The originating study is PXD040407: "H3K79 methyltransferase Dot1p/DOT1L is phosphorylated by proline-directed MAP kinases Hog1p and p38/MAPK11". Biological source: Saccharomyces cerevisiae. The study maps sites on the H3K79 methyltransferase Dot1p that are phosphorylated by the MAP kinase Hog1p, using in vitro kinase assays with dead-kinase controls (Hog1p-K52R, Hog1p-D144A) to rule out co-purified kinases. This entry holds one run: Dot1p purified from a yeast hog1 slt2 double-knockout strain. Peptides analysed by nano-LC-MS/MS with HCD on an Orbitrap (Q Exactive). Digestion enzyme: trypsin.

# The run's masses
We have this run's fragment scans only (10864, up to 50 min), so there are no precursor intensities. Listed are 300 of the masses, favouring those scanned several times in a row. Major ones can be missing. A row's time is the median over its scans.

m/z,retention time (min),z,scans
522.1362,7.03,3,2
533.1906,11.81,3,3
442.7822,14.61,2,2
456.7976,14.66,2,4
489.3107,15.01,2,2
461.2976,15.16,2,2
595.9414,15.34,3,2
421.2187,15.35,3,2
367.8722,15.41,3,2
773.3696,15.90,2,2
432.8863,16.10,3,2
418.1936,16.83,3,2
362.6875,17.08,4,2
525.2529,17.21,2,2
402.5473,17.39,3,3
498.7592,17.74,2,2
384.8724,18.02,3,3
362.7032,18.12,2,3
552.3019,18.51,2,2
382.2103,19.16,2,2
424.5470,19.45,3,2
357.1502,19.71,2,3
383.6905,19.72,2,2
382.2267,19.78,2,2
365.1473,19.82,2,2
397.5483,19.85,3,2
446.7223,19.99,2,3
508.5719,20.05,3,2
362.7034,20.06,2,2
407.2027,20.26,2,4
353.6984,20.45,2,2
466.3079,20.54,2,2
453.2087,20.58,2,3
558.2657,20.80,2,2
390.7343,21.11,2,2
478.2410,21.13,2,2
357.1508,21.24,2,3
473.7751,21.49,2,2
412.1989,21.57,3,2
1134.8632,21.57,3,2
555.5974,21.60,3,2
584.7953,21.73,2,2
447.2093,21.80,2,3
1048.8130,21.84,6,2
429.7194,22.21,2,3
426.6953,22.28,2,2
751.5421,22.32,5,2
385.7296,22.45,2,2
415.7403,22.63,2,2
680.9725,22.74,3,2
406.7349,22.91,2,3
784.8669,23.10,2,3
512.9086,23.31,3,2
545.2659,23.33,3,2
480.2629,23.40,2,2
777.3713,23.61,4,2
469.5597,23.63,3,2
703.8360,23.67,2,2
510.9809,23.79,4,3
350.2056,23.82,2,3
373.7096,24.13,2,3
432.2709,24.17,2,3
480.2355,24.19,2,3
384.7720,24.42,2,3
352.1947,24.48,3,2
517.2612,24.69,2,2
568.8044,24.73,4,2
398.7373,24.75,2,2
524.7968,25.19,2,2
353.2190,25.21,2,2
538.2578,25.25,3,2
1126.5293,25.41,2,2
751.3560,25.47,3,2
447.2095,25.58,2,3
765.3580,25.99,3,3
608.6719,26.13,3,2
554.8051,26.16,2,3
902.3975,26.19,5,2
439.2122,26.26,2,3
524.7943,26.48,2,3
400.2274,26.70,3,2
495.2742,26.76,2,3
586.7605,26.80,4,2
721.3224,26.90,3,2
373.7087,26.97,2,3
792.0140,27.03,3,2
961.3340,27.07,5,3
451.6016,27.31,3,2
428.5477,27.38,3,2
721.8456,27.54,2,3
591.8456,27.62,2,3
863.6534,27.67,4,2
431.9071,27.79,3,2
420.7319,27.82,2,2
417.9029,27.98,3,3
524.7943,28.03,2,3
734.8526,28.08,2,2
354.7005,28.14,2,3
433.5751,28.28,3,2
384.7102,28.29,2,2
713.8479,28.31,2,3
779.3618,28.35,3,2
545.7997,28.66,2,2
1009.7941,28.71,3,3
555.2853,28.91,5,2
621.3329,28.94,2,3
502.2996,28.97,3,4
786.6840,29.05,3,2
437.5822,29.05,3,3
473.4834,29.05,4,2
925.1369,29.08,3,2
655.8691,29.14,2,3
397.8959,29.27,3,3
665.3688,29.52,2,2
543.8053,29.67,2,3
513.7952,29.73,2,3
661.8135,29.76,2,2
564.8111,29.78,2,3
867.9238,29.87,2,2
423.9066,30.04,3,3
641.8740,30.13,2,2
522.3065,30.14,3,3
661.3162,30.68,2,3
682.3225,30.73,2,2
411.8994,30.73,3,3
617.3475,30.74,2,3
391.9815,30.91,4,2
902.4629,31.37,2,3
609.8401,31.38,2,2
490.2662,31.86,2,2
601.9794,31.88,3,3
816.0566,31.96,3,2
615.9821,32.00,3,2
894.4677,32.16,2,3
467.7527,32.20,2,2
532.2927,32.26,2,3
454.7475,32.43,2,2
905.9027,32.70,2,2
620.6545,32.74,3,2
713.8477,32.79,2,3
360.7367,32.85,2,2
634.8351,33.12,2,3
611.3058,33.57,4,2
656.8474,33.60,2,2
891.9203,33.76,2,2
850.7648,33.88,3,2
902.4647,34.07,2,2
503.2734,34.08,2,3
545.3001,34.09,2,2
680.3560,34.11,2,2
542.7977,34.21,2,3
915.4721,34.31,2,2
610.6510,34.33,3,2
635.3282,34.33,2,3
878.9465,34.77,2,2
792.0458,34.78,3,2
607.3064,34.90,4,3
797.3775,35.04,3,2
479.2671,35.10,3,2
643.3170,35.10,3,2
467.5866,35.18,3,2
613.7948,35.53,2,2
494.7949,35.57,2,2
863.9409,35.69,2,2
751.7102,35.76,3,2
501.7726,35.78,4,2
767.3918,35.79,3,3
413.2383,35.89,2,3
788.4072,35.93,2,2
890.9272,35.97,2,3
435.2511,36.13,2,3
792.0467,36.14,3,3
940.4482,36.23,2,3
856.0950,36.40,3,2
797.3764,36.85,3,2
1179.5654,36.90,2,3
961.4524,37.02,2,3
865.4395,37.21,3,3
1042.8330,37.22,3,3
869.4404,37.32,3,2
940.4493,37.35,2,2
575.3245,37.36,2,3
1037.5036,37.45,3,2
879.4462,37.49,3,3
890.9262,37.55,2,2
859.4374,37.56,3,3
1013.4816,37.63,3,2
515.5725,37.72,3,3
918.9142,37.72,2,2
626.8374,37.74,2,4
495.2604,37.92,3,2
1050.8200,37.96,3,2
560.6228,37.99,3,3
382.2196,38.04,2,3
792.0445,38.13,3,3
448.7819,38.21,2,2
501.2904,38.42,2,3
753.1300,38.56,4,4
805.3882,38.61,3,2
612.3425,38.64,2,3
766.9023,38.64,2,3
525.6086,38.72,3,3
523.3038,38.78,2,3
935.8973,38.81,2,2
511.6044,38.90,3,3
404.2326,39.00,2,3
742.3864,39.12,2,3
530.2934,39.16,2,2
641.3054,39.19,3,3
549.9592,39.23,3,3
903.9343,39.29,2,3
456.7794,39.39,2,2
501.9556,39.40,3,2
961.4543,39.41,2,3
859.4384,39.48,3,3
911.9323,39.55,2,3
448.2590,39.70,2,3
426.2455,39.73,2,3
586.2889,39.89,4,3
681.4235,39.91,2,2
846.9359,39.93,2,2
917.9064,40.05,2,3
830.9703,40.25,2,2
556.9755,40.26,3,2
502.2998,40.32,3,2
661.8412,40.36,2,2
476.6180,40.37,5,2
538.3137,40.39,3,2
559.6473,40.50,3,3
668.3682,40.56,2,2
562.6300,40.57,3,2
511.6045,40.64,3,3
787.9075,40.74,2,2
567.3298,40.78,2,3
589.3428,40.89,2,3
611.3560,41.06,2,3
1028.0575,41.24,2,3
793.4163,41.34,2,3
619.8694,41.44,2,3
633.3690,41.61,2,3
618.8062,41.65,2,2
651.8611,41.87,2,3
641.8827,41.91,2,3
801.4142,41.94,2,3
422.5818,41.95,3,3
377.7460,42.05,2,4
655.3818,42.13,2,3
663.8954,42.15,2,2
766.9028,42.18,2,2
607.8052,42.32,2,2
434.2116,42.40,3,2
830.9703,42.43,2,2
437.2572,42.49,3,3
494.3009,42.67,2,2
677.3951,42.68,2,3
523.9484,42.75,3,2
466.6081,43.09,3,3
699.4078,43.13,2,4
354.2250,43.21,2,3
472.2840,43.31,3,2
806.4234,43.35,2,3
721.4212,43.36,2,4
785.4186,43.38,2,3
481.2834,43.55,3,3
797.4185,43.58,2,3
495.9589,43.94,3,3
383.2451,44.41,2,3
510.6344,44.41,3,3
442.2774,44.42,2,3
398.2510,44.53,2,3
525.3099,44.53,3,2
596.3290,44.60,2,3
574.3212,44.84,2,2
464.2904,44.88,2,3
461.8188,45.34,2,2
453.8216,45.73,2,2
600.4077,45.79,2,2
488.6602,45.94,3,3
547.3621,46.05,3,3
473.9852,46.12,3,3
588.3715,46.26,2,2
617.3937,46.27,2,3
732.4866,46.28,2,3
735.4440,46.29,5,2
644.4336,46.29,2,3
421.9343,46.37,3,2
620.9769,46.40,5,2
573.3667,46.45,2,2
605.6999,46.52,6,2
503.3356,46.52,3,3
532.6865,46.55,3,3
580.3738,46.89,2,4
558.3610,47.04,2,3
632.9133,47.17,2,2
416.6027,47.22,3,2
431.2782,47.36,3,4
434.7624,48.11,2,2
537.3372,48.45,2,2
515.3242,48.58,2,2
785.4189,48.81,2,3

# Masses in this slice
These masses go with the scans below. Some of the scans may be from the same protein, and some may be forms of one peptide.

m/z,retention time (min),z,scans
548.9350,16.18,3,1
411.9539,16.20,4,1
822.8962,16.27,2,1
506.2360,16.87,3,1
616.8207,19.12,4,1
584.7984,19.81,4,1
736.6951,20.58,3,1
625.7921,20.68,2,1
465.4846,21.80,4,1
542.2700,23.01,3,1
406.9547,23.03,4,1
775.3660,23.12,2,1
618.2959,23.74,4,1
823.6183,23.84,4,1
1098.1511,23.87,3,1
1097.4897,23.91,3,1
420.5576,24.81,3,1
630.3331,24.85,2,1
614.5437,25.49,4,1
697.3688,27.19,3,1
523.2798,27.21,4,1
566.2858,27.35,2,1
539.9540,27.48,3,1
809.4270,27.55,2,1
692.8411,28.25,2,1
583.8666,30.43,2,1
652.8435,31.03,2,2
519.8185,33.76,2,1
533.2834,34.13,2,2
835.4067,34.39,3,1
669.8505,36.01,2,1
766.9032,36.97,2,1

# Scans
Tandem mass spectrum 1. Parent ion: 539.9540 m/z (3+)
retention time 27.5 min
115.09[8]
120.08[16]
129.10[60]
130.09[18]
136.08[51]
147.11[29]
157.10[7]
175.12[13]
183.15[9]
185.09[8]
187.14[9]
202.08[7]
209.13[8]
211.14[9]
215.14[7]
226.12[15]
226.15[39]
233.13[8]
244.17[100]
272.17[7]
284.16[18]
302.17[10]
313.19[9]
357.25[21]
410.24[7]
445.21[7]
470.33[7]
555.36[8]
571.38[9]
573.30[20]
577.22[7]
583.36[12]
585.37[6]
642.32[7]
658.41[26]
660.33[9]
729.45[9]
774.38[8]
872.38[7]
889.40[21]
Matches:
- KPSPYSNDASTILPK: 99%
Interpreted peaks: y1 = 147.11; y2 = 244.17; y3 = 357.25; y4 = 470.33; y5 = 571.38; y6 = 658.41; y7 = 729.45; b2 = 226.15; b3 = 313.19; b3++ = 157.10; b4 = 410.24; b5 = 573.30; b6 = 660.33; b7 = 774.38; b8 = 889.40; b8++ = 445.21; y1-H2O = 129.10; y1-NH3 = 130.09; b2-NH3 = 209.13; b6-H2O = 642.32; b8-NH3 = 872.38; internal LP-CO = 183.15; internal PS = 185.09; internal TI-CO = 187.14; internal SN = 202.08; internal LP = 211.14; internal TI = 215.14; internal STI-H2O = 284.16; internal STI = 302.17; internal PYSND = 577.22; Imm-Y = 136.08

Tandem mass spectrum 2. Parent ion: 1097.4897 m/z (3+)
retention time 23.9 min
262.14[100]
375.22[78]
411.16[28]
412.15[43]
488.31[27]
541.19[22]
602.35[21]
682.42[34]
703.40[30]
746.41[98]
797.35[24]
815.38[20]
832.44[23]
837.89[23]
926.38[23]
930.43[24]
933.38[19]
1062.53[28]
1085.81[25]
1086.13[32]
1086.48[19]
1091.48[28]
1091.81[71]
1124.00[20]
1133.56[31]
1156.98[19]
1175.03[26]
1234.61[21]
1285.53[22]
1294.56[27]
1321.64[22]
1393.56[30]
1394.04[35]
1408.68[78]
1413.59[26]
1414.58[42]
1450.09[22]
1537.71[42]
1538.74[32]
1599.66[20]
Matches:
- QANDEKQETSNADGQHESSTATEETNIIDK: 99%
Interpreted peaks: y2 = 262.14; y3 = 375.22; y4 = 488.31; y5 = 602.35; y6 = 703.40; y7 = 832.44; y9 = 1062.53; y10 = 1133.56; y11 = 1234.61; y12 = 1321.64; y13 = 1408.68; y14 = 1537.71; y15++ = 837.89; y17++ = 930.43; y21++ = 1124.00; y24-NH3++ = 1294.56; b4-H2O = 411.16; b4-NH3 = 412.15; b5-NH3 = 541.19; b7-NH3 = 797.35; b8-NH3 = 926.38; b13-H2O = 1413.59; b13-NH3 = 1414.58; b15-NH3 = 1599.66; b17-NH3++ = 933.38; b22-NH3++ = 1156.98; b24-H2O++ = 1285.53; b26-NH3++ = 1393.56; b27-NH3++ = 1450.09; p-H2O+++ = 1091.48; p-NH3+++ = 1091.81

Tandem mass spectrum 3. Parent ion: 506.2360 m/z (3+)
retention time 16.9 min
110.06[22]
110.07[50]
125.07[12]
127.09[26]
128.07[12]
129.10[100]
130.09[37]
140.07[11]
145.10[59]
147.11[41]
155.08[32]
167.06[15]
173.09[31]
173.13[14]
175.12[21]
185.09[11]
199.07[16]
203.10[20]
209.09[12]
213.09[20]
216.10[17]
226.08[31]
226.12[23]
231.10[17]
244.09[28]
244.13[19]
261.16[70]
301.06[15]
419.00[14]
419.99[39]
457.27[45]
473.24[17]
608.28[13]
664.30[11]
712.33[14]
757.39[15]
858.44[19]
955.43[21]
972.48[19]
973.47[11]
Matches:
- ATENENTQRPDNK: 99%
Interpreted peaks: y1 = 147.11; y2 = 261.16; y4 = 473.24; y6 = 757.39; y7 = 858.44; y8 = 972.48; y10++ = 608.28; b2 = 173.09; y1-H2O = 129.10; y1-NH3 = 130.09; y2-NH3 = 244.13; y11-NH3++ = 664.30; b2-H2O = 155.08; a2 = 145.10

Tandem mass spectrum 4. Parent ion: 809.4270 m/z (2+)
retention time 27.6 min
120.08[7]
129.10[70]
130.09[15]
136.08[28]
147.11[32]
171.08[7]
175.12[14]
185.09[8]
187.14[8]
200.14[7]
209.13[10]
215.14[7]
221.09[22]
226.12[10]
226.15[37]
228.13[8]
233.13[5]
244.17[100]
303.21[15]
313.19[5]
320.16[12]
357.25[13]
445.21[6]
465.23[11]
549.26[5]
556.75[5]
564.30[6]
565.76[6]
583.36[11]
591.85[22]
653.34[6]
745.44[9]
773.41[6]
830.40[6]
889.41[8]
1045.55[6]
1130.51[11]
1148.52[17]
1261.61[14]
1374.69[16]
The same neutral mass as scan 1, in a different charge state and at about the same time. Shared peaks include that scan's b2, b3, b8, b8++, y1, y2 and y3.
Matches:
- KPSPYSNDASTILPK: 99%
Interpreted peaks: y1 = 147.11; y2 = 244.17; y3 = 357.25; y10 = 1045.55; y12++ = 653.34; b2 = 226.15; b3 = 313.19; b8 = 889.41; b8++ = 445.21; b11 = 1148.52; b12 = 1261.61; b13 = 1374.69; y1-H2O = 129.10; y1-NH3 = 130.09; b2-NH3 = 209.13; b11-H2O = 1130.51; b11-H2O++ = 565.76; internal PS = 185.09; internal TI-CO = 187.14; internal TI = 215.14; Imm-Y = 136.08

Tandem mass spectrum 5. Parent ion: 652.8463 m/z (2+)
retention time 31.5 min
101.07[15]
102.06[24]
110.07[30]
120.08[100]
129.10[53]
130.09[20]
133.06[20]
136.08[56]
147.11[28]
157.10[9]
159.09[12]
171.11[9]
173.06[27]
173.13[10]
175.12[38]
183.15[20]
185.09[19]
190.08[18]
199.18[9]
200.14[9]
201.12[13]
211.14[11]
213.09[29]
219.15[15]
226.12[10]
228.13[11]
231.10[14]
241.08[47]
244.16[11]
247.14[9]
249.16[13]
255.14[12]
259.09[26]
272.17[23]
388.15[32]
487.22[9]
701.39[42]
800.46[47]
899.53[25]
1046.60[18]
Matches:
- [Acetyl]-SEFVVSQTLPR: 75%
- anything else: 25%
Interpreted peaks: y1 = 175.12; y2 = 272.17; y6 = 701.39; y7 = 800.46; y8 = 899.53; y9 = 1046.60; b2 = 259.09; y2-NH3 = 255.14; b2-H2O = 241.08; b3-H2O = 388.15; b4-H2O = 487.22; a1 = 102.06; a2 = 231.10; internal LP-CO = 183.15; internal LP = 211.14; internal FV-CO = 219.15; internal FV = 247.14; Imm-Q = 101.07; Imm-F = 120.08

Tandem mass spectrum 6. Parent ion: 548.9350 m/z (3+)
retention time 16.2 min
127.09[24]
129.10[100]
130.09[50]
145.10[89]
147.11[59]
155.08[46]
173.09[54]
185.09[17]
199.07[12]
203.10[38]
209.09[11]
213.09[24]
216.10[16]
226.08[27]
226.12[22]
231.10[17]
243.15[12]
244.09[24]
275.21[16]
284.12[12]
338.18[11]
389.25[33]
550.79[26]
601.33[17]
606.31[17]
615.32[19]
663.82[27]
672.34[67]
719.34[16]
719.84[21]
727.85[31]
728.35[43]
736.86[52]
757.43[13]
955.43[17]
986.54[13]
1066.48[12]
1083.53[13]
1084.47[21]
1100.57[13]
Relative to scan 3, the neutral mass is about 128.10 Da heavier. Recurring here: scan 3's b2 and y1. Shifted by that mass, divided by the ion's charge: scan 3's y2 to 389.25 (y3 here), y4 to 601.33 (y5 here), y7 to 986.54 (y8 here), y10++ to 672.34 (y11++ here).
Matches:
- ATENENTQRPDNKK: 99%
Interpreted peaks: y1 = 147.11; y2 = 275.21; y3 = 389.25; y5 = 601.33; y6 = 757.43; y8 = 986.54; y9++ = 550.79; y10++ = 615.32; y11++ = 672.34; y12++ = 736.86; b2 = 173.09; y1-H2O = 129.10; y1-NH3 = 130.09; y10-H2O++ = 606.31; y11-NH3++ = 663.82; y12-H2O++ = 727.85; y12-NH3++ = 728.35; b2-H2O = 155.08; b3-H2O = 284.12; a2 = 145.10; internal PD-CO = 185.09; internal TE-CO = 203.10; internal PD = 213.09; internal NT = 216.10; internal EN-H2O = 226.08; internal TE = 231.10; internal NK = 243.15; internal EN = 244.09

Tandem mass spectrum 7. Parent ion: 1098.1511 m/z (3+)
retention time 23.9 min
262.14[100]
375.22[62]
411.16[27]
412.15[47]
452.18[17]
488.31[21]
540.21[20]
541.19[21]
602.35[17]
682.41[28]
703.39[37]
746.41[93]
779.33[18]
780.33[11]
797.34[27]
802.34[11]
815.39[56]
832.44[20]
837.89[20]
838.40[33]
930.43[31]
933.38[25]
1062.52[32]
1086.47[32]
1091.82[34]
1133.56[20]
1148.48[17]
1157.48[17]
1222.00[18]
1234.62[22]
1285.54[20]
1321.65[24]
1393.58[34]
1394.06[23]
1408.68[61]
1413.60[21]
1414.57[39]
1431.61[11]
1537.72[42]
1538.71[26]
Matches:
- QANDEKQETSN[Deamidated]ADGQHESSTATEETNIIDK with an M+1 precursor: 55%
- QANDEKQETSNADGQHESSTATEETNIIDK with an M+2 precursor: 10%
- QANDEKQ[Deamidated]ETSNADGQHESSTATEETNIIDK with an M+1 precursor: 10%
- QANDEKQETSNADGQ[Deamidated]HESSTATEETNIIDK with an M+1 precursor: 5%
- anything else: 20%
The 1 Da shift has two readings: isotope or deamidation.
Interpreted peaks, assuming the first: y2 = 262.14; y3 = 375.22; y4 = 488.31; y5 = 602.35; y6 = 703.39; y7 = 832.44; y9 = 1062.52; y10 = 1133.56; y11 = 1234.62; y12 = 1321.65; y13 = 1408.68; y14 = 1537.72; y15++ = 837.89; y17++ = 930.43; b4-H2O = 411.16; b4-NH3 = 412.15; b5-H2O = 540.21; b5-NH3 = 541.19; b7-NH3 = 797.34; b13-H2O = 1414.57; b17-H2O++ = 933.38; b22-NH3++ = 1157.48; b23-NH3++ = 1222.00; b26-H2O++ = 1393.58; b26-NH3++ = 1394.06; p-H2O+++ = 1091.82; internal GQHE = 452.18; y15++ isotope = 838.40

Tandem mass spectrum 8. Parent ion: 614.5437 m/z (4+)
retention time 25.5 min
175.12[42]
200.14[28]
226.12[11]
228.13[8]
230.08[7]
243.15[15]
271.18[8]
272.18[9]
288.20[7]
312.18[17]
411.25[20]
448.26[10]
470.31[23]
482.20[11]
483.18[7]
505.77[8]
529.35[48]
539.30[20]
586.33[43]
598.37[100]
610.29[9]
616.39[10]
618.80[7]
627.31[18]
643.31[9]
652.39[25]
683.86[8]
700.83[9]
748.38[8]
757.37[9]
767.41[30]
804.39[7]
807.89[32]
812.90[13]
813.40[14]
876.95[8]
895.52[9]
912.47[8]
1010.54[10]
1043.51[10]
Matches:
- QAADN[Deamidated]MAKEEINEDKDLQVHR: 50%
- Q[Deamidated]AADNMAKEEINEDKDLQVHR: 25%
- QAADNMAKEEINEDKDLQVHR with an M+1 precursor: 10%
The 1 Da shift has two readings: isotope or deamidation.
Interpreted peaks, assuming the first: y1 = 175.12; y2 = 312.18; y3 = 411.25; y4 = 539.30; y5 = 652.39; y6 = 767.41; y7 = 895.52; y7++ = 448.26; y8 = 1010.54; y8++ = 505.77; y10++ = 627.31; y11++ = 683.86; y12++ = 748.38; y13++ = 812.90; y14++ = 876.95; y15++ = 912.47; y10-NH3++ = 618.80; b5-H2O = 483.18; a3 = 243.15; internal AK = 200.14; internal IN = 228.13; y13++ isotope = 813.40

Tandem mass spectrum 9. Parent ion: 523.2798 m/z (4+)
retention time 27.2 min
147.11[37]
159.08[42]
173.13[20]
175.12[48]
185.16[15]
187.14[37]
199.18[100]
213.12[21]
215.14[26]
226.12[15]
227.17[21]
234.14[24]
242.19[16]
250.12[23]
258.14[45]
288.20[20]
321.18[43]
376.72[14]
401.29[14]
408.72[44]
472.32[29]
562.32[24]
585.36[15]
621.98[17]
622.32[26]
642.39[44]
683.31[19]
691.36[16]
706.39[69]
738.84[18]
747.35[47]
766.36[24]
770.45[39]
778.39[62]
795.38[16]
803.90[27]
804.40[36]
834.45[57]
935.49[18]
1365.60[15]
Matches:
- LLSAVLKDDNDKSELQSSK: 99%
Interpreted peaks: y1 = 147.11; y2 = 234.14; y3 = 321.18; y5 = 562.32; y6 = 691.36; y7 = 778.39; y12 = 1365.60; y12++ = 683.31; y13++ = 747.35; y14++ = 803.90; y17+++ = 621.98; b2 = 227.17; y13-NH3++ = 738.84; y14-NH3++ = 795.38; a2 = 199.18; internal SAV = 258.14; y17+++ isotope = 622.32; y14++ isotope = 804.40

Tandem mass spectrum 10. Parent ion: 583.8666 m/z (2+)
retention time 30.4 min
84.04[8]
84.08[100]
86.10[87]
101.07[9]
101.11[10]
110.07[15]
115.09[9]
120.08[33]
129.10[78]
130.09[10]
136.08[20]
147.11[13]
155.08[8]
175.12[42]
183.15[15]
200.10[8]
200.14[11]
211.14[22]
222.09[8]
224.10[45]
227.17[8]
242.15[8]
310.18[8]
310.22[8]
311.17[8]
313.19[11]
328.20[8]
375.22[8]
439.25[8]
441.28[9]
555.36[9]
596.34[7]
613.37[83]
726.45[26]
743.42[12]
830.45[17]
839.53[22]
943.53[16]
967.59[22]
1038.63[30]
Matches:
- KAQLIPLVER: 99%
Interpreted peaks: y1 = 175.12; y5 = 613.37; y6 = 726.45; y7 = 839.53; y8 = 967.59; y9 = 1038.63; b2 = 200.14; b3 = 328.20; b4 = 441.28; y5-NH3 = 596.34; b3-NH3 = 311.17; a1 = 101.11; internal IP-CO = 183.15; internal AQ = 200.10; internal IP = 211.14; internal LI = 227.17; internal QL = 242.15; internal AQL = 313.19; internal PLVE = 439.25; Imm-E-H2O = 84.04; Imm-K-NH3 = 84.08; Imm-L/I = 86.10; Imm-Q = 101.07

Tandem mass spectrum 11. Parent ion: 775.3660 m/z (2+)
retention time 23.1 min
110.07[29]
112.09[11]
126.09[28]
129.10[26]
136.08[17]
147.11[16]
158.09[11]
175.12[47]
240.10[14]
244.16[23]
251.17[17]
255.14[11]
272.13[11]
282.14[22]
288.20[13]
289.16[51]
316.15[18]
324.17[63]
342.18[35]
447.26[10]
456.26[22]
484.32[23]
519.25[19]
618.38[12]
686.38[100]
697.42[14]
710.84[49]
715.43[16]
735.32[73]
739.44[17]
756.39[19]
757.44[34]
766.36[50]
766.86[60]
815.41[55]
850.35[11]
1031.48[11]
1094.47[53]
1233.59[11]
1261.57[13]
Matches:
- [Acetyl]-EKRPFDSETENR: 80%
- EK[Acetyl]RPFDSETENR: 10%
- anything else: 10%
The peaks do not settle the modification site.
Interpreted peaks, assuming the first: y1 = 175.12; y2 = 289.16; y4 = 519.25; y6 = 735.32; y7 = 850.35; y9 = 1094.47; b3 = 456.26; b6 = 815.41; b8 = 1031.48; b10 = 1261.57; y1-NH3 = 158.09; y2-NH3 = 272.13; b2-H2O = 282.14; p-H2O++ = 766.36; p-NH3++ = 766.86; Imm-R-NH3 = 112.09

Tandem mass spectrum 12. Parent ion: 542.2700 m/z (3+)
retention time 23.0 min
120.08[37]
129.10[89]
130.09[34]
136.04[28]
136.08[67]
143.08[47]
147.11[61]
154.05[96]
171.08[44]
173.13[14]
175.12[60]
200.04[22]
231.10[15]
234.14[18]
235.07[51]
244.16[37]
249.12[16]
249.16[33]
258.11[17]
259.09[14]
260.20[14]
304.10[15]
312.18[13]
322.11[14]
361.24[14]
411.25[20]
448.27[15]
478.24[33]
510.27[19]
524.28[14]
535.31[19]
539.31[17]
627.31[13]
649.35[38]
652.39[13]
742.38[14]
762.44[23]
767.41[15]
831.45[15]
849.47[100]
Matches:
- EEINEDKDLQVHR: 90%
Interpreted peaks: y1 = 175.12; y2 = 312.18; y3 = 411.25; y4 = 539.31; y5 = 652.39; y6 = 767.41; y10++ = 627.31; b2 = 259.09; a2 = 231.10

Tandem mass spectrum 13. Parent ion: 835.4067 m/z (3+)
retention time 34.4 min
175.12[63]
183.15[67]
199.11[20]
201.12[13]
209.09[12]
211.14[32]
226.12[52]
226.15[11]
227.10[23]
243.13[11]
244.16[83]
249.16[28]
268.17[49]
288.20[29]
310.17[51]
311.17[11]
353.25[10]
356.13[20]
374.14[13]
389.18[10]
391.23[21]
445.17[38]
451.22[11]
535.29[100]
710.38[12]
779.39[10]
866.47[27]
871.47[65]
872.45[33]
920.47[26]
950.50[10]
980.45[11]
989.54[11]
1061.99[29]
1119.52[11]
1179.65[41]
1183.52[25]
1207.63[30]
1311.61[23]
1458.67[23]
Matches:
- LGPLYTDVWFKDENDKNSAYK with an M+1 precursor: 90%
Interpreted peaks: y2 = 310.17; y6 = 710.38; y10 = 1183.52; y11 = 1311.61; y12 = 1458.67; y16++ = 980.45; b3 = 268.17; b18++ = 1061.99; y4-NH3 = 451.22

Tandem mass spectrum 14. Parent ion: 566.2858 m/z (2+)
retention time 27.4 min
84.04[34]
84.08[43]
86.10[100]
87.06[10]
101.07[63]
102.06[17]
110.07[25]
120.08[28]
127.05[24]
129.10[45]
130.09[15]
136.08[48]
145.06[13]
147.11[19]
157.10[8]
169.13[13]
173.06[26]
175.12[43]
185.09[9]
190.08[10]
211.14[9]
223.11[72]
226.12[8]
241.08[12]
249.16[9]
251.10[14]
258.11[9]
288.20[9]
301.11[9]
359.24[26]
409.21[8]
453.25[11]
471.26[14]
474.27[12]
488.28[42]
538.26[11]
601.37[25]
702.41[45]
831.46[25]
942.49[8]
Matches:
- GDQETIEALR: 99%
Interpreted peaks: y1 = 175.12; y2 = 288.20; y3 = 359.24; y4 = 488.28; y5 = 601.37; y6 = 702.41; y7 = 831.46; b2 = 173.06; b3 = 301.11; y4-NH3 = 471.26; y8-NH3 = 942.49; a2 = 145.06; Imm-E-H2O = 84.04; Imm-L/I = 86.10; Imm-Q = 101.07; Imm-E = 102.06

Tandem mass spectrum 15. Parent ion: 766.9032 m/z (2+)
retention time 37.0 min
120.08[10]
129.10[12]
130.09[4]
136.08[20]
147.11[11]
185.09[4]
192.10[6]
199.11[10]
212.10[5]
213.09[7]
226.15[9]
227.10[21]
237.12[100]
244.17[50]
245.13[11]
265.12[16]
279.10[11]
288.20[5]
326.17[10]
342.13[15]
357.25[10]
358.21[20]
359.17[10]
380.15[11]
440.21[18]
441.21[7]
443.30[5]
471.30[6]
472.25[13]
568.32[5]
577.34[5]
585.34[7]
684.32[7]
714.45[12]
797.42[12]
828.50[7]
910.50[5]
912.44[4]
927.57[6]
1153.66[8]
Matches:
- TYDPEVNPFIIPK: 99%
Interpreted peaks: y1 = 147.11; y2 = 244.17; y3 = 357.25; y6 = 714.45; y7 = 828.50; y8 = 927.57; y10 = 1153.66; y10++ = 577.34; b2 = 265.12; b3 = 380.15; y1-H2O = 129.10; y1-NH3 = 130.09; y2-H2O = 226.15; a2 = 237.12; internal DP-CO = 185.09; internal PE-CO = 199.11; internal NP = 212.10; internal DP = 213.09; internal PE = 227.10; internal PF = 245.13; internal YD = 279.10; internal PEV = 326.17; internal DPE = 342.13; internal PFI = 358.21; internal NPF = 359.17; internal PEVN = 440.21; internal PFII = 471.30; internal NPFI = 472.25; Imm-F = 120.08; Imm-Y = 136.08

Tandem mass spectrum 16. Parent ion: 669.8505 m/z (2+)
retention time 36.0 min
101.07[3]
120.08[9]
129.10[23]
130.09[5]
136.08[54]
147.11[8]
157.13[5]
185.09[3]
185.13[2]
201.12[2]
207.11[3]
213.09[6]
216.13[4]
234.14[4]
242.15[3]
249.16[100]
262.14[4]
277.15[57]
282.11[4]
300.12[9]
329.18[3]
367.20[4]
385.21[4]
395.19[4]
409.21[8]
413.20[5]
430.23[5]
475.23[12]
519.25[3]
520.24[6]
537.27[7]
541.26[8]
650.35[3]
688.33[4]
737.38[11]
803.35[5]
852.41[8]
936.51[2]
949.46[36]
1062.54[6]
Matches:
- YIIPDSLQFDK: 99%
Interpreted peaks: y1 = 147.11; y2 = 262.14; y3 = 409.21; y4 = 537.27; y5 = 650.35; y6 = 737.38; y7 = 852.41; y8 = 949.46; y8++ = 475.23; y9 = 1062.54; b2 = 277.15; y1-H2O = 129.10; y1-NH3 = 130.09; y4-H2O = 519.25; y4-NH3 = 520.24; a2 = 249.16; internal PD-CO = 185.09; internal SL = 201.12; internal PD = 213.09; internal LQ = 242.15; internal PDS-H2O = 282.11; internal PDS = 300.12; internal SLQ = 329.18; internal IPDS = 413.20; internal PDSLQ = 541.26; internal PDSLQF = 688.33; Imm-Q = 101.07; Imm-F = 120.08; Imm-Y = 136.08

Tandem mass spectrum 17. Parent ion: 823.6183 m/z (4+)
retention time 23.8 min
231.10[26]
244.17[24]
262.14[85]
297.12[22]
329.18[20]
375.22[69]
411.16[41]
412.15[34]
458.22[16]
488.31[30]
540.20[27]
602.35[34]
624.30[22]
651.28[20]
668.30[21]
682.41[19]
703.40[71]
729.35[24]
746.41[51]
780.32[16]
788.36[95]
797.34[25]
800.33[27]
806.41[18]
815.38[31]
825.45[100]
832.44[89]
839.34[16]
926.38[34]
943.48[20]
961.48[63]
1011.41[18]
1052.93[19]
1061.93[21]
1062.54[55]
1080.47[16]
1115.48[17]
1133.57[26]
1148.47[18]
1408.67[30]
Matches:
- QANDEKQETSNADGQHESSTATEETNIIDK with an M+1 precursor: 85%
- anything else: 15%
Interpreted peaks: y2 = 262.14; y3 = 375.22; y4 = 488.31; y5 = 602.35; y6 = 703.40; y7 = 832.44; y8 = 961.48; y10 = 1133.57; y13 = 1408.67; y21-NH3++ = 1115.48; b3-NH3 = 297.12; b4-H2O = 411.16; b4-NH3 = 412.15; b5-H2O = 540.20; b6-H2O = 668.30; b7-NH3 = 797.34; b8-NH3 = 926.38; b15-NH3++ = 800.33; internal ET = 231.10; internal TNI = 329.18; internal ETNI = 458.22

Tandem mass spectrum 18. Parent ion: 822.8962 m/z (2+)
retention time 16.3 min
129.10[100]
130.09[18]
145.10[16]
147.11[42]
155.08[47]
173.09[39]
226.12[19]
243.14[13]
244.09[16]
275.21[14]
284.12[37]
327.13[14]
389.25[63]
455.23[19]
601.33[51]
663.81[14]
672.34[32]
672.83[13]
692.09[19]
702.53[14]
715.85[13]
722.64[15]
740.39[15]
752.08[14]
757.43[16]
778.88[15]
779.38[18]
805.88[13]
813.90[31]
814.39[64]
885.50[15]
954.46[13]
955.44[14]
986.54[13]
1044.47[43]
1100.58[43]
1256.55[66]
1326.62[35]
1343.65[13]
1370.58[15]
The same neutral mass as scan 6, at another charge and at about the same time. Shared peaks include scan 6's b2, y1, y2, y3, y5, y6, y8 and y11++.
Matches:
- ATENENTQRPDNKK: 99%
Interpreted peaks: y1 = 147.11; y2 = 275.21; y3 = 389.25; y5 = 601.33; y6 = 757.43; y7 = 885.50; y8 = 986.54; y9 = 1100.58; y11++ = 672.34; b2 = 173.09; b9 = 1044.47; b11 = 1256.55; y1-H2O = 129.10; y1-NH3 = 130.09; b2-H2O = 155.08; b3-H2O = 284.12; a2 = 145.10; p-H2O++ = 813.90; p-NH3++ = 814.39; internal NK = 243.14; internal EN = 244.09; internal PDN = 327.13; internal PDNK = 455.23

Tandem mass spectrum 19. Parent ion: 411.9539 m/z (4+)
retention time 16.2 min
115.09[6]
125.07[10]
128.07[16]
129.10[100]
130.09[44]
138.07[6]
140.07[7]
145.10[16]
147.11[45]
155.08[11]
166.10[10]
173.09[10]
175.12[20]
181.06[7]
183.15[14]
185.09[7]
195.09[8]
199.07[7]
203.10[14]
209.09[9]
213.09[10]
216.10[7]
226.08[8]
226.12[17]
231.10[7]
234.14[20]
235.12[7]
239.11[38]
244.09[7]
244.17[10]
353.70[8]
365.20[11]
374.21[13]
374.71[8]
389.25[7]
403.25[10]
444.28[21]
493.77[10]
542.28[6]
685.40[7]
The same neutral mass as scan 6, in a different charge state and at about the same time. The peaks in common include scan 6's b2, y1 and y3.
Matches:
- ATENENTQRPDNKK: 90%
Interpreted peaks: y1 = 147.11; y3 = 389.25; y8++ = 493.77; b2 = 173.09; y1-H2O = 129.10; y1-NH3 = 130.09; y9-NH3++ = 542.28; b2-H2O = 155.08; a2 = 145.10

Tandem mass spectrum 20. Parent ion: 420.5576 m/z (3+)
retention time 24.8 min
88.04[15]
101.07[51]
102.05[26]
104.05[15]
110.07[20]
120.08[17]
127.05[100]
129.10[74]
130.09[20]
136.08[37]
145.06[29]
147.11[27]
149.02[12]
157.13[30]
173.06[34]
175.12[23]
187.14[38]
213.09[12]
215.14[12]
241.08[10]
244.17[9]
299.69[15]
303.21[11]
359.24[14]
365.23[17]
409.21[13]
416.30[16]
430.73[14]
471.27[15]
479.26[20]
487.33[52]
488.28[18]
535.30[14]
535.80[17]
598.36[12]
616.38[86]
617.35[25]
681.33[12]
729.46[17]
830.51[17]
Relative to scan 14, the neutral mass is about 128.09 Da heavier. Recurring here: scan 14's b2. Moved by the same mass: that scan's y1 to 303.21 (y2 here), y2 to 416.30 (y3 here), y3 to 487.33 (y4 here), y4 to 616.38 (y5 here), y5 to 729.46 (y6 here).
Matches:
- GDQETIEALRK: 99%
Interpreted peaks: y1 = 147.11; y2 = 303.21; y3 = 416.30; y4 = 487.33; y4++ = 244.17; y5 = 616.38; y6 = 729.46; y6++ = 365.23; y7 = 830.51; b2 = 173.06; y1-H2O = 129.10; y1-NH3 = 130.09; y5-H2O = 598.36; y5-H2O++ = 299.69; y9-H2O++ = 535.30; y9-NH3++ = 535.80; a2 = 145.06; internal TI-CO = 187.14; internal TI = 215.14; Imm-D = 88.04; Imm-Q = 101.07; Imm-E = 102.05

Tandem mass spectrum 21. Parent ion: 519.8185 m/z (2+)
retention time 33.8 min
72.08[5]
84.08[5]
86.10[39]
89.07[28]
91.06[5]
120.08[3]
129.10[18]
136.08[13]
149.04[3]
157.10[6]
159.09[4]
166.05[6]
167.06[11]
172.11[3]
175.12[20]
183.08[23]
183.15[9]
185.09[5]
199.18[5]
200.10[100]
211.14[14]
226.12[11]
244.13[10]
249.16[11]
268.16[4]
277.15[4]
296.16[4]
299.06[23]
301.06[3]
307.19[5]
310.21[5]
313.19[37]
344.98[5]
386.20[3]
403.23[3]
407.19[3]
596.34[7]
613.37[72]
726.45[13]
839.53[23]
Relative to scan 10, this peptide measures about 128.10 Da lighter. The peaks in common include scan 10's y1, y5, y6 and y7. Shifted by that mass: scan 10's b3 to 200.10 (b2 here), b4 to 313.19 (b3 here).
Matches:
- AQLIPLVER: 99%
Interpreted peaks: y1 = 175.12; y3 = 403.23; y5 = 613.37; y5++ = 307.19; y6 = 726.45; y7 = 839.53; b2 = 200.10; b3 = 313.19; y3-NH3 = 386.20; y5-NH3 = 596.34; b2-NH3 = 183.08; b3-NH3 = 296.16; a2 = 172.11; internal IP-CO = 183.15; internal IP = 211.14; internal PLV = 310.21; Imm-V = 72.08; Imm-L/I = 86.10

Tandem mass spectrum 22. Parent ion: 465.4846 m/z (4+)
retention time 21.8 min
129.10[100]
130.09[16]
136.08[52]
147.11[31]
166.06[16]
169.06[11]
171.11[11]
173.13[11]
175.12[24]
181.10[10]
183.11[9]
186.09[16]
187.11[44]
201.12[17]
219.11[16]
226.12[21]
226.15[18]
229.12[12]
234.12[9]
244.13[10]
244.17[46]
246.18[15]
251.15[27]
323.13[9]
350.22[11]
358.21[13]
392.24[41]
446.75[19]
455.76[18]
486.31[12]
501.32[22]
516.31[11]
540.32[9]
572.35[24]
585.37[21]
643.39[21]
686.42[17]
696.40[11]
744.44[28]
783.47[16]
Matches:
- IDVDKM[Oxidation]ENDPTVKNPK: 99%
Interpreted peaks: y1 = 147.11; y2 = 244.17; y3 = 358.21; y4 = 486.31; y5 = 585.37; y6 = 686.42; y7 = 783.47; y7++ = 392.24; b2 = 229.12; y1-H2O = 129.10; y1-NH3 = 130.09; y2-H2O = 226.15; a2 = 201.12

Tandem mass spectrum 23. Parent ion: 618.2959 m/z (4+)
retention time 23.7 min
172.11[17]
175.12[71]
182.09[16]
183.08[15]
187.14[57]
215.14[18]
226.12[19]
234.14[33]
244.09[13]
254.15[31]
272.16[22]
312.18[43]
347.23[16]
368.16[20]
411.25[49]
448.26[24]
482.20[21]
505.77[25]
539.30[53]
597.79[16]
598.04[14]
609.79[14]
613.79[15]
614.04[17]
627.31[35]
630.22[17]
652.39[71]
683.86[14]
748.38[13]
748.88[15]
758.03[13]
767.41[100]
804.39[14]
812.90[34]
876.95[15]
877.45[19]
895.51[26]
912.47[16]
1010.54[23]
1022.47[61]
Against scan 12, the neutral mass is about 845.37 Da heavier. Shared peaks include that scan's y1, y2, y3, y4, y5, y6 and y10++.
Matches:
- QAADNM[Oxidation]AKEEINEDKDLQVHR: 99%
Interpreted peaks: y1 = 175.12; y2 = 312.18; y3 = 411.25; y4 = 539.30; y5 = 652.39; y6 = 767.41; y7 = 895.51; y7++ = 448.26; y8 = 1010.54; y8++ = 505.77; y10++ = 627.31; y11++ = 683.86; y12++ = 748.38; y13++ = 812.90; y14++ = 876.95; y15++ = 912.47; y13-NH3++ = 804.39; b2-H2O = 182.09; b2-NH3 = 183.08; b4-H2O = 368.16; b5-H2O = 482.20; b6-NH3 = 630.22; a2 = 172.11; p-H2O++++ = 613.79; p-NH3++++ = 614.04; internal NE = 244.09; y12++ isotope = 748.88; y14++ isotope = 877.45

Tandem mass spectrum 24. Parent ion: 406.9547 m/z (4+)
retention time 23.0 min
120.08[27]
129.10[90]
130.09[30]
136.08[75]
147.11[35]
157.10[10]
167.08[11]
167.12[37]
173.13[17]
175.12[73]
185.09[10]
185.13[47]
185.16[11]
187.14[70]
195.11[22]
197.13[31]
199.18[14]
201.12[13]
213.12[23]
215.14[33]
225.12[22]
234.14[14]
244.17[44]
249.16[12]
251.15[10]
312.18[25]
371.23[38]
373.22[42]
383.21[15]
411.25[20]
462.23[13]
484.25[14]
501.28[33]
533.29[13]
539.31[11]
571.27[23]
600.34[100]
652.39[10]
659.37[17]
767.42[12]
Same neutral mass as scan 12, at another charge and at about the same time. The peaks in common include scan 12's y1, y2, y3, y4, y5 and y6.
Matches:
- EEINEDKDLQVHR: 90%
Interpreted peaks: y1 = 175.12; y2 = 312.18; y3 = 411.25; y4 = 539.31; y5 = 652.39; y6 = 767.42

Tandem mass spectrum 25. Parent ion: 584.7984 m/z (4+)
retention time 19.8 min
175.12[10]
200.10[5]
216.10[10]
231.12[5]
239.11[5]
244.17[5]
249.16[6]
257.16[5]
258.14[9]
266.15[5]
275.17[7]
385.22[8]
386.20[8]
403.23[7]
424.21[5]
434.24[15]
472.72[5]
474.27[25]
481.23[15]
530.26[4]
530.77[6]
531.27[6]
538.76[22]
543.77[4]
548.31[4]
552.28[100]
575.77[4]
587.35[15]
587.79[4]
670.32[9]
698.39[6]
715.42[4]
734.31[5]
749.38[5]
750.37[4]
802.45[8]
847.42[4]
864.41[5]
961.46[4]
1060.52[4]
Matches:
- KHHTAASNNVNTGTTSQIAQQK: 90%
Interpreted peaks: y2 = 275.17; y4 = 474.27; y5 = 587.35; y6 = 715.42; y7 = 802.45; b3 = 403.23; b8 = 847.42; b8++ = 424.21; b9 = 961.46; b9++ = 481.23; b10 = 1060.52; b10++ = 530.77; b11++ = 587.79; y2-H2O = 257.16; y2-NH3 = 258.14; y3-H2O = 385.22; y3-NH3 = 386.20; y6-NH3 = 698.39; b9-NH3++ = 472.72; b10++ isotope = 531.27

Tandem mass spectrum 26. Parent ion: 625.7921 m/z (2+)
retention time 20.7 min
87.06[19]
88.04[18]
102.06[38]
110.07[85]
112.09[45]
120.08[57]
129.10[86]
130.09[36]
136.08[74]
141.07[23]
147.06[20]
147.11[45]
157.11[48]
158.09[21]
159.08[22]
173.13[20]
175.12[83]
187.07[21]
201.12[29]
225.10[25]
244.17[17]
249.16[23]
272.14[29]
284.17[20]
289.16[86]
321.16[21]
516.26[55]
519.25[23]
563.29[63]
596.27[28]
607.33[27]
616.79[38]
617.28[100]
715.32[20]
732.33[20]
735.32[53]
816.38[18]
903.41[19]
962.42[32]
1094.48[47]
Matches:
- RPFDSETENR: 99%
Interpreted peaks: y1 = 175.12; y2 = 289.16; y4 = 519.25; y6 = 735.32; y9 = 1094.48; b4 = 516.26; b6 = 732.33; b8 = 962.42; y1-H2O = 157.11; y1-NH3 = 158.09; y2-NH3 = 272.14; p-H2O++ = 616.79; p-NH3++ = 617.28; Imm-N = 87.06; Imm-D = 88.04; Imm-E = 102.06; Imm-R-NH3 = 112.09; Imm-F = 120.08

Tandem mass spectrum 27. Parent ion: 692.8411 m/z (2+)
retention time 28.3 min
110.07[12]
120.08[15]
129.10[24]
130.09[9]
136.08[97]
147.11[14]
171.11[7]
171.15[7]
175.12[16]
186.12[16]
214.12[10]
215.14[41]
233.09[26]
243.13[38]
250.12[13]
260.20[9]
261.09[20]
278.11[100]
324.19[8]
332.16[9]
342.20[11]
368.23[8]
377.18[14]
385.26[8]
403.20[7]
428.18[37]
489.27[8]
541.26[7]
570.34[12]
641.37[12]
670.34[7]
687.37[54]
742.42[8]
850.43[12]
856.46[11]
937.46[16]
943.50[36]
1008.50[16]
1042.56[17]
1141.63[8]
Matches:
- YNVASYPTNDLK: 99%
Interpreted peaks: y1 = 147.11; y2 = 260.20; y4 = 489.27; y6 = 687.37; y7 = 850.43; y8 = 937.46; y9 = 1008.50; b2 = 278.11; b3 = 377.18; y1-H2O = 129.10; y1-NH3 = 130.09; y6-NH3 = 670.34; b2-NH3 = 261.09; a2 = 250.12; internal VA = 171.11; internal NV-CO = 186.12; internal NV = 214.12; internal PTND = 428.18; internal PTNDL = 541.26; Imm-Y = 136.08

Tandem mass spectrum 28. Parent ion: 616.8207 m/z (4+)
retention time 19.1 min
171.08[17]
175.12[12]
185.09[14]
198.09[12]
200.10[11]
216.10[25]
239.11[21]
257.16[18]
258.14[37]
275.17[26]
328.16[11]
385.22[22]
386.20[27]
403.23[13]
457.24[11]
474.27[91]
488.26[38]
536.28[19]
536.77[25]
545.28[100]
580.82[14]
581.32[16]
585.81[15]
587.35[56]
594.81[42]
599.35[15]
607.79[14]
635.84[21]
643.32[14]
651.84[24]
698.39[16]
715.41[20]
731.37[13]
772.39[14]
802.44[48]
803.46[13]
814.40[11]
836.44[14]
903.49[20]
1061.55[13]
Compared with scan 25, the neutral mass is about 128.09 Da heavier. The peaks in common include scan 25's y2, y4, y5, y6 and y7. Moved by the same mass, divided by the ion's charge: scan 25's b8++ to 488.26 (b9++ here), b9++ to 545.28 (b10++ here), b10++ to 594.81 (b11++ here), b11++ to 651.84 (b12++ here).
Matches:
- KKHHTAASNNVNTGTTSQIAQQK: 99%
Interpreted peaks: y2 = 275.17; y3 = 403.23; y4 = 474.27; y5 = 587.35; y6 = 715.41; y7 = 802.44; y8 = 903.49; y10 = 1061.55; b9++ = 488.26; b10++ = 545.28; b11++ = 594.81; b12++ = 651.84; y2-H2O = 257.16; y2-NH3 = 258.14; y3-H2O = 385.22; y3-NH3 = 386.20; y4-NH3 = 457.24; y6-NH3 = 698.39; b10-H2O++ = 536.28; b10-NH3++ = 536.77; b11-H2O++ = 585.81; b12-NH3++ = 643.32; b15-H2O++ = 772.39; internal NT-H2O = 198.09; internal AQ = 200.10; internal NT = 216.10; internal HT = 239.11; internal NNV = 328.16

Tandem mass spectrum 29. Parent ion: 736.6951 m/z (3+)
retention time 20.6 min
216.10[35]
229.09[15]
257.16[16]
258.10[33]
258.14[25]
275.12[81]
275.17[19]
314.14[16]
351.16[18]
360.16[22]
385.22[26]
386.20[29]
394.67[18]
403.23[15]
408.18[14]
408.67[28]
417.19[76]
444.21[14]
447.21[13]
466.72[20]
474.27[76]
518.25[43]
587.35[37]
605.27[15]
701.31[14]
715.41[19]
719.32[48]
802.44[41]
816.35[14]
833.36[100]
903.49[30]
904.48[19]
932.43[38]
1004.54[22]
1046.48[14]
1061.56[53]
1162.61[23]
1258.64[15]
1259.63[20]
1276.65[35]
Against scan 25, the neutral mass is about 128.10 Da lighter. Shared peaks include that scan's y2, y4, y5, y6 and y7. Shifted by that mass, divided by the ion's charge: that scan's b3 to 275.12 (b2 here), b8 to 719.32 (b7 here), b8++ to 360.16 (b7++ here), b9 to 833.36 (b8 here), b9++ to 417.19 (b8++ here).
Matches:
- HHTAASNNVNTGTTSQIAQQK: 99%
Interpreted peaks: y2 = 275.17; y3 = 403.23; y4 = 474.27; y5 = 587.35; y6 = 715.41; y7 = 802.44; y8 = 903.49; y9 = 1004.54; y10 = 1061.56; y11 = 1162.61; y12 = 1276.65; b2 = 275.12; b4 = 447.21; b5 = 518.25; b6 = 605.27; b7 = 719.32; b7++ = 360.16; b8 = 833.36; b8++ = 417.19; b9 = 932.43; b9++ = 466.72; b10 = 1046.48; y2-H2O = 257.16; y2-NH3 = 258.14; y3-H2O = 385.22; y3-NH3 = 386.20; y12-H2O = 1258.64; y12-NH3 = 1259.63; b7-H2O = 701.31; b7-H2O++ = 351.16; b8-NH3 = 816.35; b8-H2O++ = 408.18; b8-NH3++ = 408.67; internal NT = 216.10; internal NN = 229.09

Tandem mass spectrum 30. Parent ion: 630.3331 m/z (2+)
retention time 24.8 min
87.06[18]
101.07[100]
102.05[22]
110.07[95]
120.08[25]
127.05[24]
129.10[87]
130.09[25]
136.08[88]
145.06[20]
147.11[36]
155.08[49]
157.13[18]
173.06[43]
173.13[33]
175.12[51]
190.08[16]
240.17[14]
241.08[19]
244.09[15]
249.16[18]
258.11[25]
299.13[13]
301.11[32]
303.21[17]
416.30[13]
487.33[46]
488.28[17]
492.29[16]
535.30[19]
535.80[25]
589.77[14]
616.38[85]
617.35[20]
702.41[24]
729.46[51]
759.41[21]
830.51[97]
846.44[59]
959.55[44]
The same neutral mass as scan 20, at another charge and at about the same time. The peaks in common include scan 20's b2, y1, y2, y3, y4, y5, y6 and y7.
Matches:
- GDQETIEALRK: 99%
Interpreted peaks: y1 = 147.11; y2 = 303.21; y3 = 416.30; y4 = 487.33; y5 = 616.38; y6 = 729.46; y7 = 830.51; y8 = 959.55; b2 = 173.06; b3 = 301.11; y1-H2O = 129.10; y1-NH3 = 130.09; y9-H2O++ = 535.30; y9-NH3++ = 535.80; a2 = 145.06; Imm-Q = 101.07; Imm-E = 102.05

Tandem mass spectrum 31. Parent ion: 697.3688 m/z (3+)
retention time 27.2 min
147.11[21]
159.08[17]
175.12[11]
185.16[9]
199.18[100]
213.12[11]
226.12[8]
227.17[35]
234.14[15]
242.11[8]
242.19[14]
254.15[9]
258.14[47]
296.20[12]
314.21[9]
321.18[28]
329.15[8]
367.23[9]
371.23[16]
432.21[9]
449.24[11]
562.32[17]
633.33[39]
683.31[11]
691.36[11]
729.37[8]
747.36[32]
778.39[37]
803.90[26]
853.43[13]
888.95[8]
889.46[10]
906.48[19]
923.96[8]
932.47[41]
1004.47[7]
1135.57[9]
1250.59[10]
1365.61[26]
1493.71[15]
The same neutral mass as scan 9, in a different charge state and at about the same time. The peaks in common include that scan's y3, y5, y6, y7, y12, y12++, y13++ and y14++.
Matches:
- LLSAVLKDDNDKSELQSSK: 99%
Interpreted peaks: y1 = 147.11; y2 = 234.14; y3 = 321.18; y4 = 449.24; y5 = 562.32; y6 = 691.36; y7 = 778.39; y8 = 906.48; y10 = 1135.57; y11 = 1250.59; y12 = 1365.61; y12++ = 683.31; y13 = 1493.71; y13++ = 747.36; y14++ = 803.90; y15++ = 853.43; y16++ = 888.95; y17++ = 932.47; b2 = 227.17; b3 = 314.21; y4-NH3 = 432.21; y8-NH3 = 889.46; y17-NH3++ = 923.96; b3-H2O = 296.20; b4-H2O = 367.23; a2 = 199.18; internal SA = 159.08; internal LK = 242.19; internal SAV = 258.14; internal LSAV = 371.23

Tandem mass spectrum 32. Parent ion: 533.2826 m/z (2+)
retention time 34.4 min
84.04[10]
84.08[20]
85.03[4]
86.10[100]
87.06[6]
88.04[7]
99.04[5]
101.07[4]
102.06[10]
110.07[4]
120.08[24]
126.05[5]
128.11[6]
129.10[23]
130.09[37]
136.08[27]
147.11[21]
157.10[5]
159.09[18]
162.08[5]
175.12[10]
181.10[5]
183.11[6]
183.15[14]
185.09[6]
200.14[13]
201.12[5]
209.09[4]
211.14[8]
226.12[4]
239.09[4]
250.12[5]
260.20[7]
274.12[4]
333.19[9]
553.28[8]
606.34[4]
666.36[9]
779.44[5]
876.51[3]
Matches: unknown

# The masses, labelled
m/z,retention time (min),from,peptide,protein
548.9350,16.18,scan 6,ATENENTQRPDNKK,NGG1
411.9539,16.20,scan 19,ATENENTQRPDNKK,NGG1
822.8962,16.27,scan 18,ATENENTQRPDNKK,NGG1
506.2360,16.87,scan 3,ATENENTQRPDNK,NGG1
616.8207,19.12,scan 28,KKHHTAASNNVNTGTTSQIAQQK,NGG1
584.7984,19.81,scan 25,KHHTAASNNVNTGTTSQIAQQK,NGG1
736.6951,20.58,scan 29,HHTAASNNVNTGTTSQIAQQK,NGG1
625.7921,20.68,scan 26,RPFDSETENR,NGG1
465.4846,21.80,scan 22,IDVDKM[Oxidation]ENDPTVKNPK,NGG1
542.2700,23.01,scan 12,EEINEDKDLQVHR,NGG1
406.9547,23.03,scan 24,EEINEDKDLQVHR,NGG1
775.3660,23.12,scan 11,[Acetyl]-EKRPFDSETENR (site uncertain),NGG1
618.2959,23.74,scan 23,QAADNM[Oxidation]AKEEINEDKDLQVHR,NGG1
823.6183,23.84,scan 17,QANDEKQETSNADGQHESSTATEETNIIDK with an M+1 precursor,NGG1
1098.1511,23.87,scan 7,QANDEKQETSN[Deamidated]ADGQHESSTATEETNIIDK with an M+1 precursor (uncertain),NGG1
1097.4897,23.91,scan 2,QANDEKQETSNADGQHESSTATEETNIIDK,NGG1
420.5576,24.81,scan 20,GDQETIEALRK,NGG1
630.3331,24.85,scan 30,GDQETIEALRK,NGG1
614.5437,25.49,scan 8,QAADN[Deamidated]MAKEEINEDKDLQVHR (uncertain),NGG1
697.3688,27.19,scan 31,LLSAVLKDDNDKSELQSSK,NGG1
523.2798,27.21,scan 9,LLSAVLKDDNDKSELQSSK,NGG1
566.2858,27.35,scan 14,GDQETIEALR,NGG1
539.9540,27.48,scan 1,KPSPYSNDASTILPK,NGG1
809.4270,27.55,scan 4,KPSPYSNDASTILPK,NGG1
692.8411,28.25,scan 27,YNVASYPTNDLK,NGG1
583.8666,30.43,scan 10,KAQLIPLVER,NGG1
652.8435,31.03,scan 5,[Acetyl]-SEFVVSQTLPR (uncertain),"NGG1, if the peptide is right"
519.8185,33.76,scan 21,AQLIPLVER,NGG1
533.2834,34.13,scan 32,unlabelled,-
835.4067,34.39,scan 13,LGPLYTDVWFKDENDKNSAYK with an M+1 precursor,NGG1
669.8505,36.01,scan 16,YIIPDSLQFDK,NGG1
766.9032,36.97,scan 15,TYDPEVNPFIIPK,NGG1

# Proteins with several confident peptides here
- Scans 1, 2, 3, 4, 6, 7, 8, 9, 10, 11, 12, 13, 14, 15, 16, 17, 18, 19, 20, 21, 22, 23, 24, 25, 26, 27, 28, 29, 30 and 31: 21 peptides of SAGA complex subunit NGG1 (NGG1, P32494). These scans cover residues 82-92, 101-130, 157-177, 182-207, 210-225, 261-272, 321-380, 405-423, 573-582 and 615-637 of its 702 residues. Scan 5 may belong here too.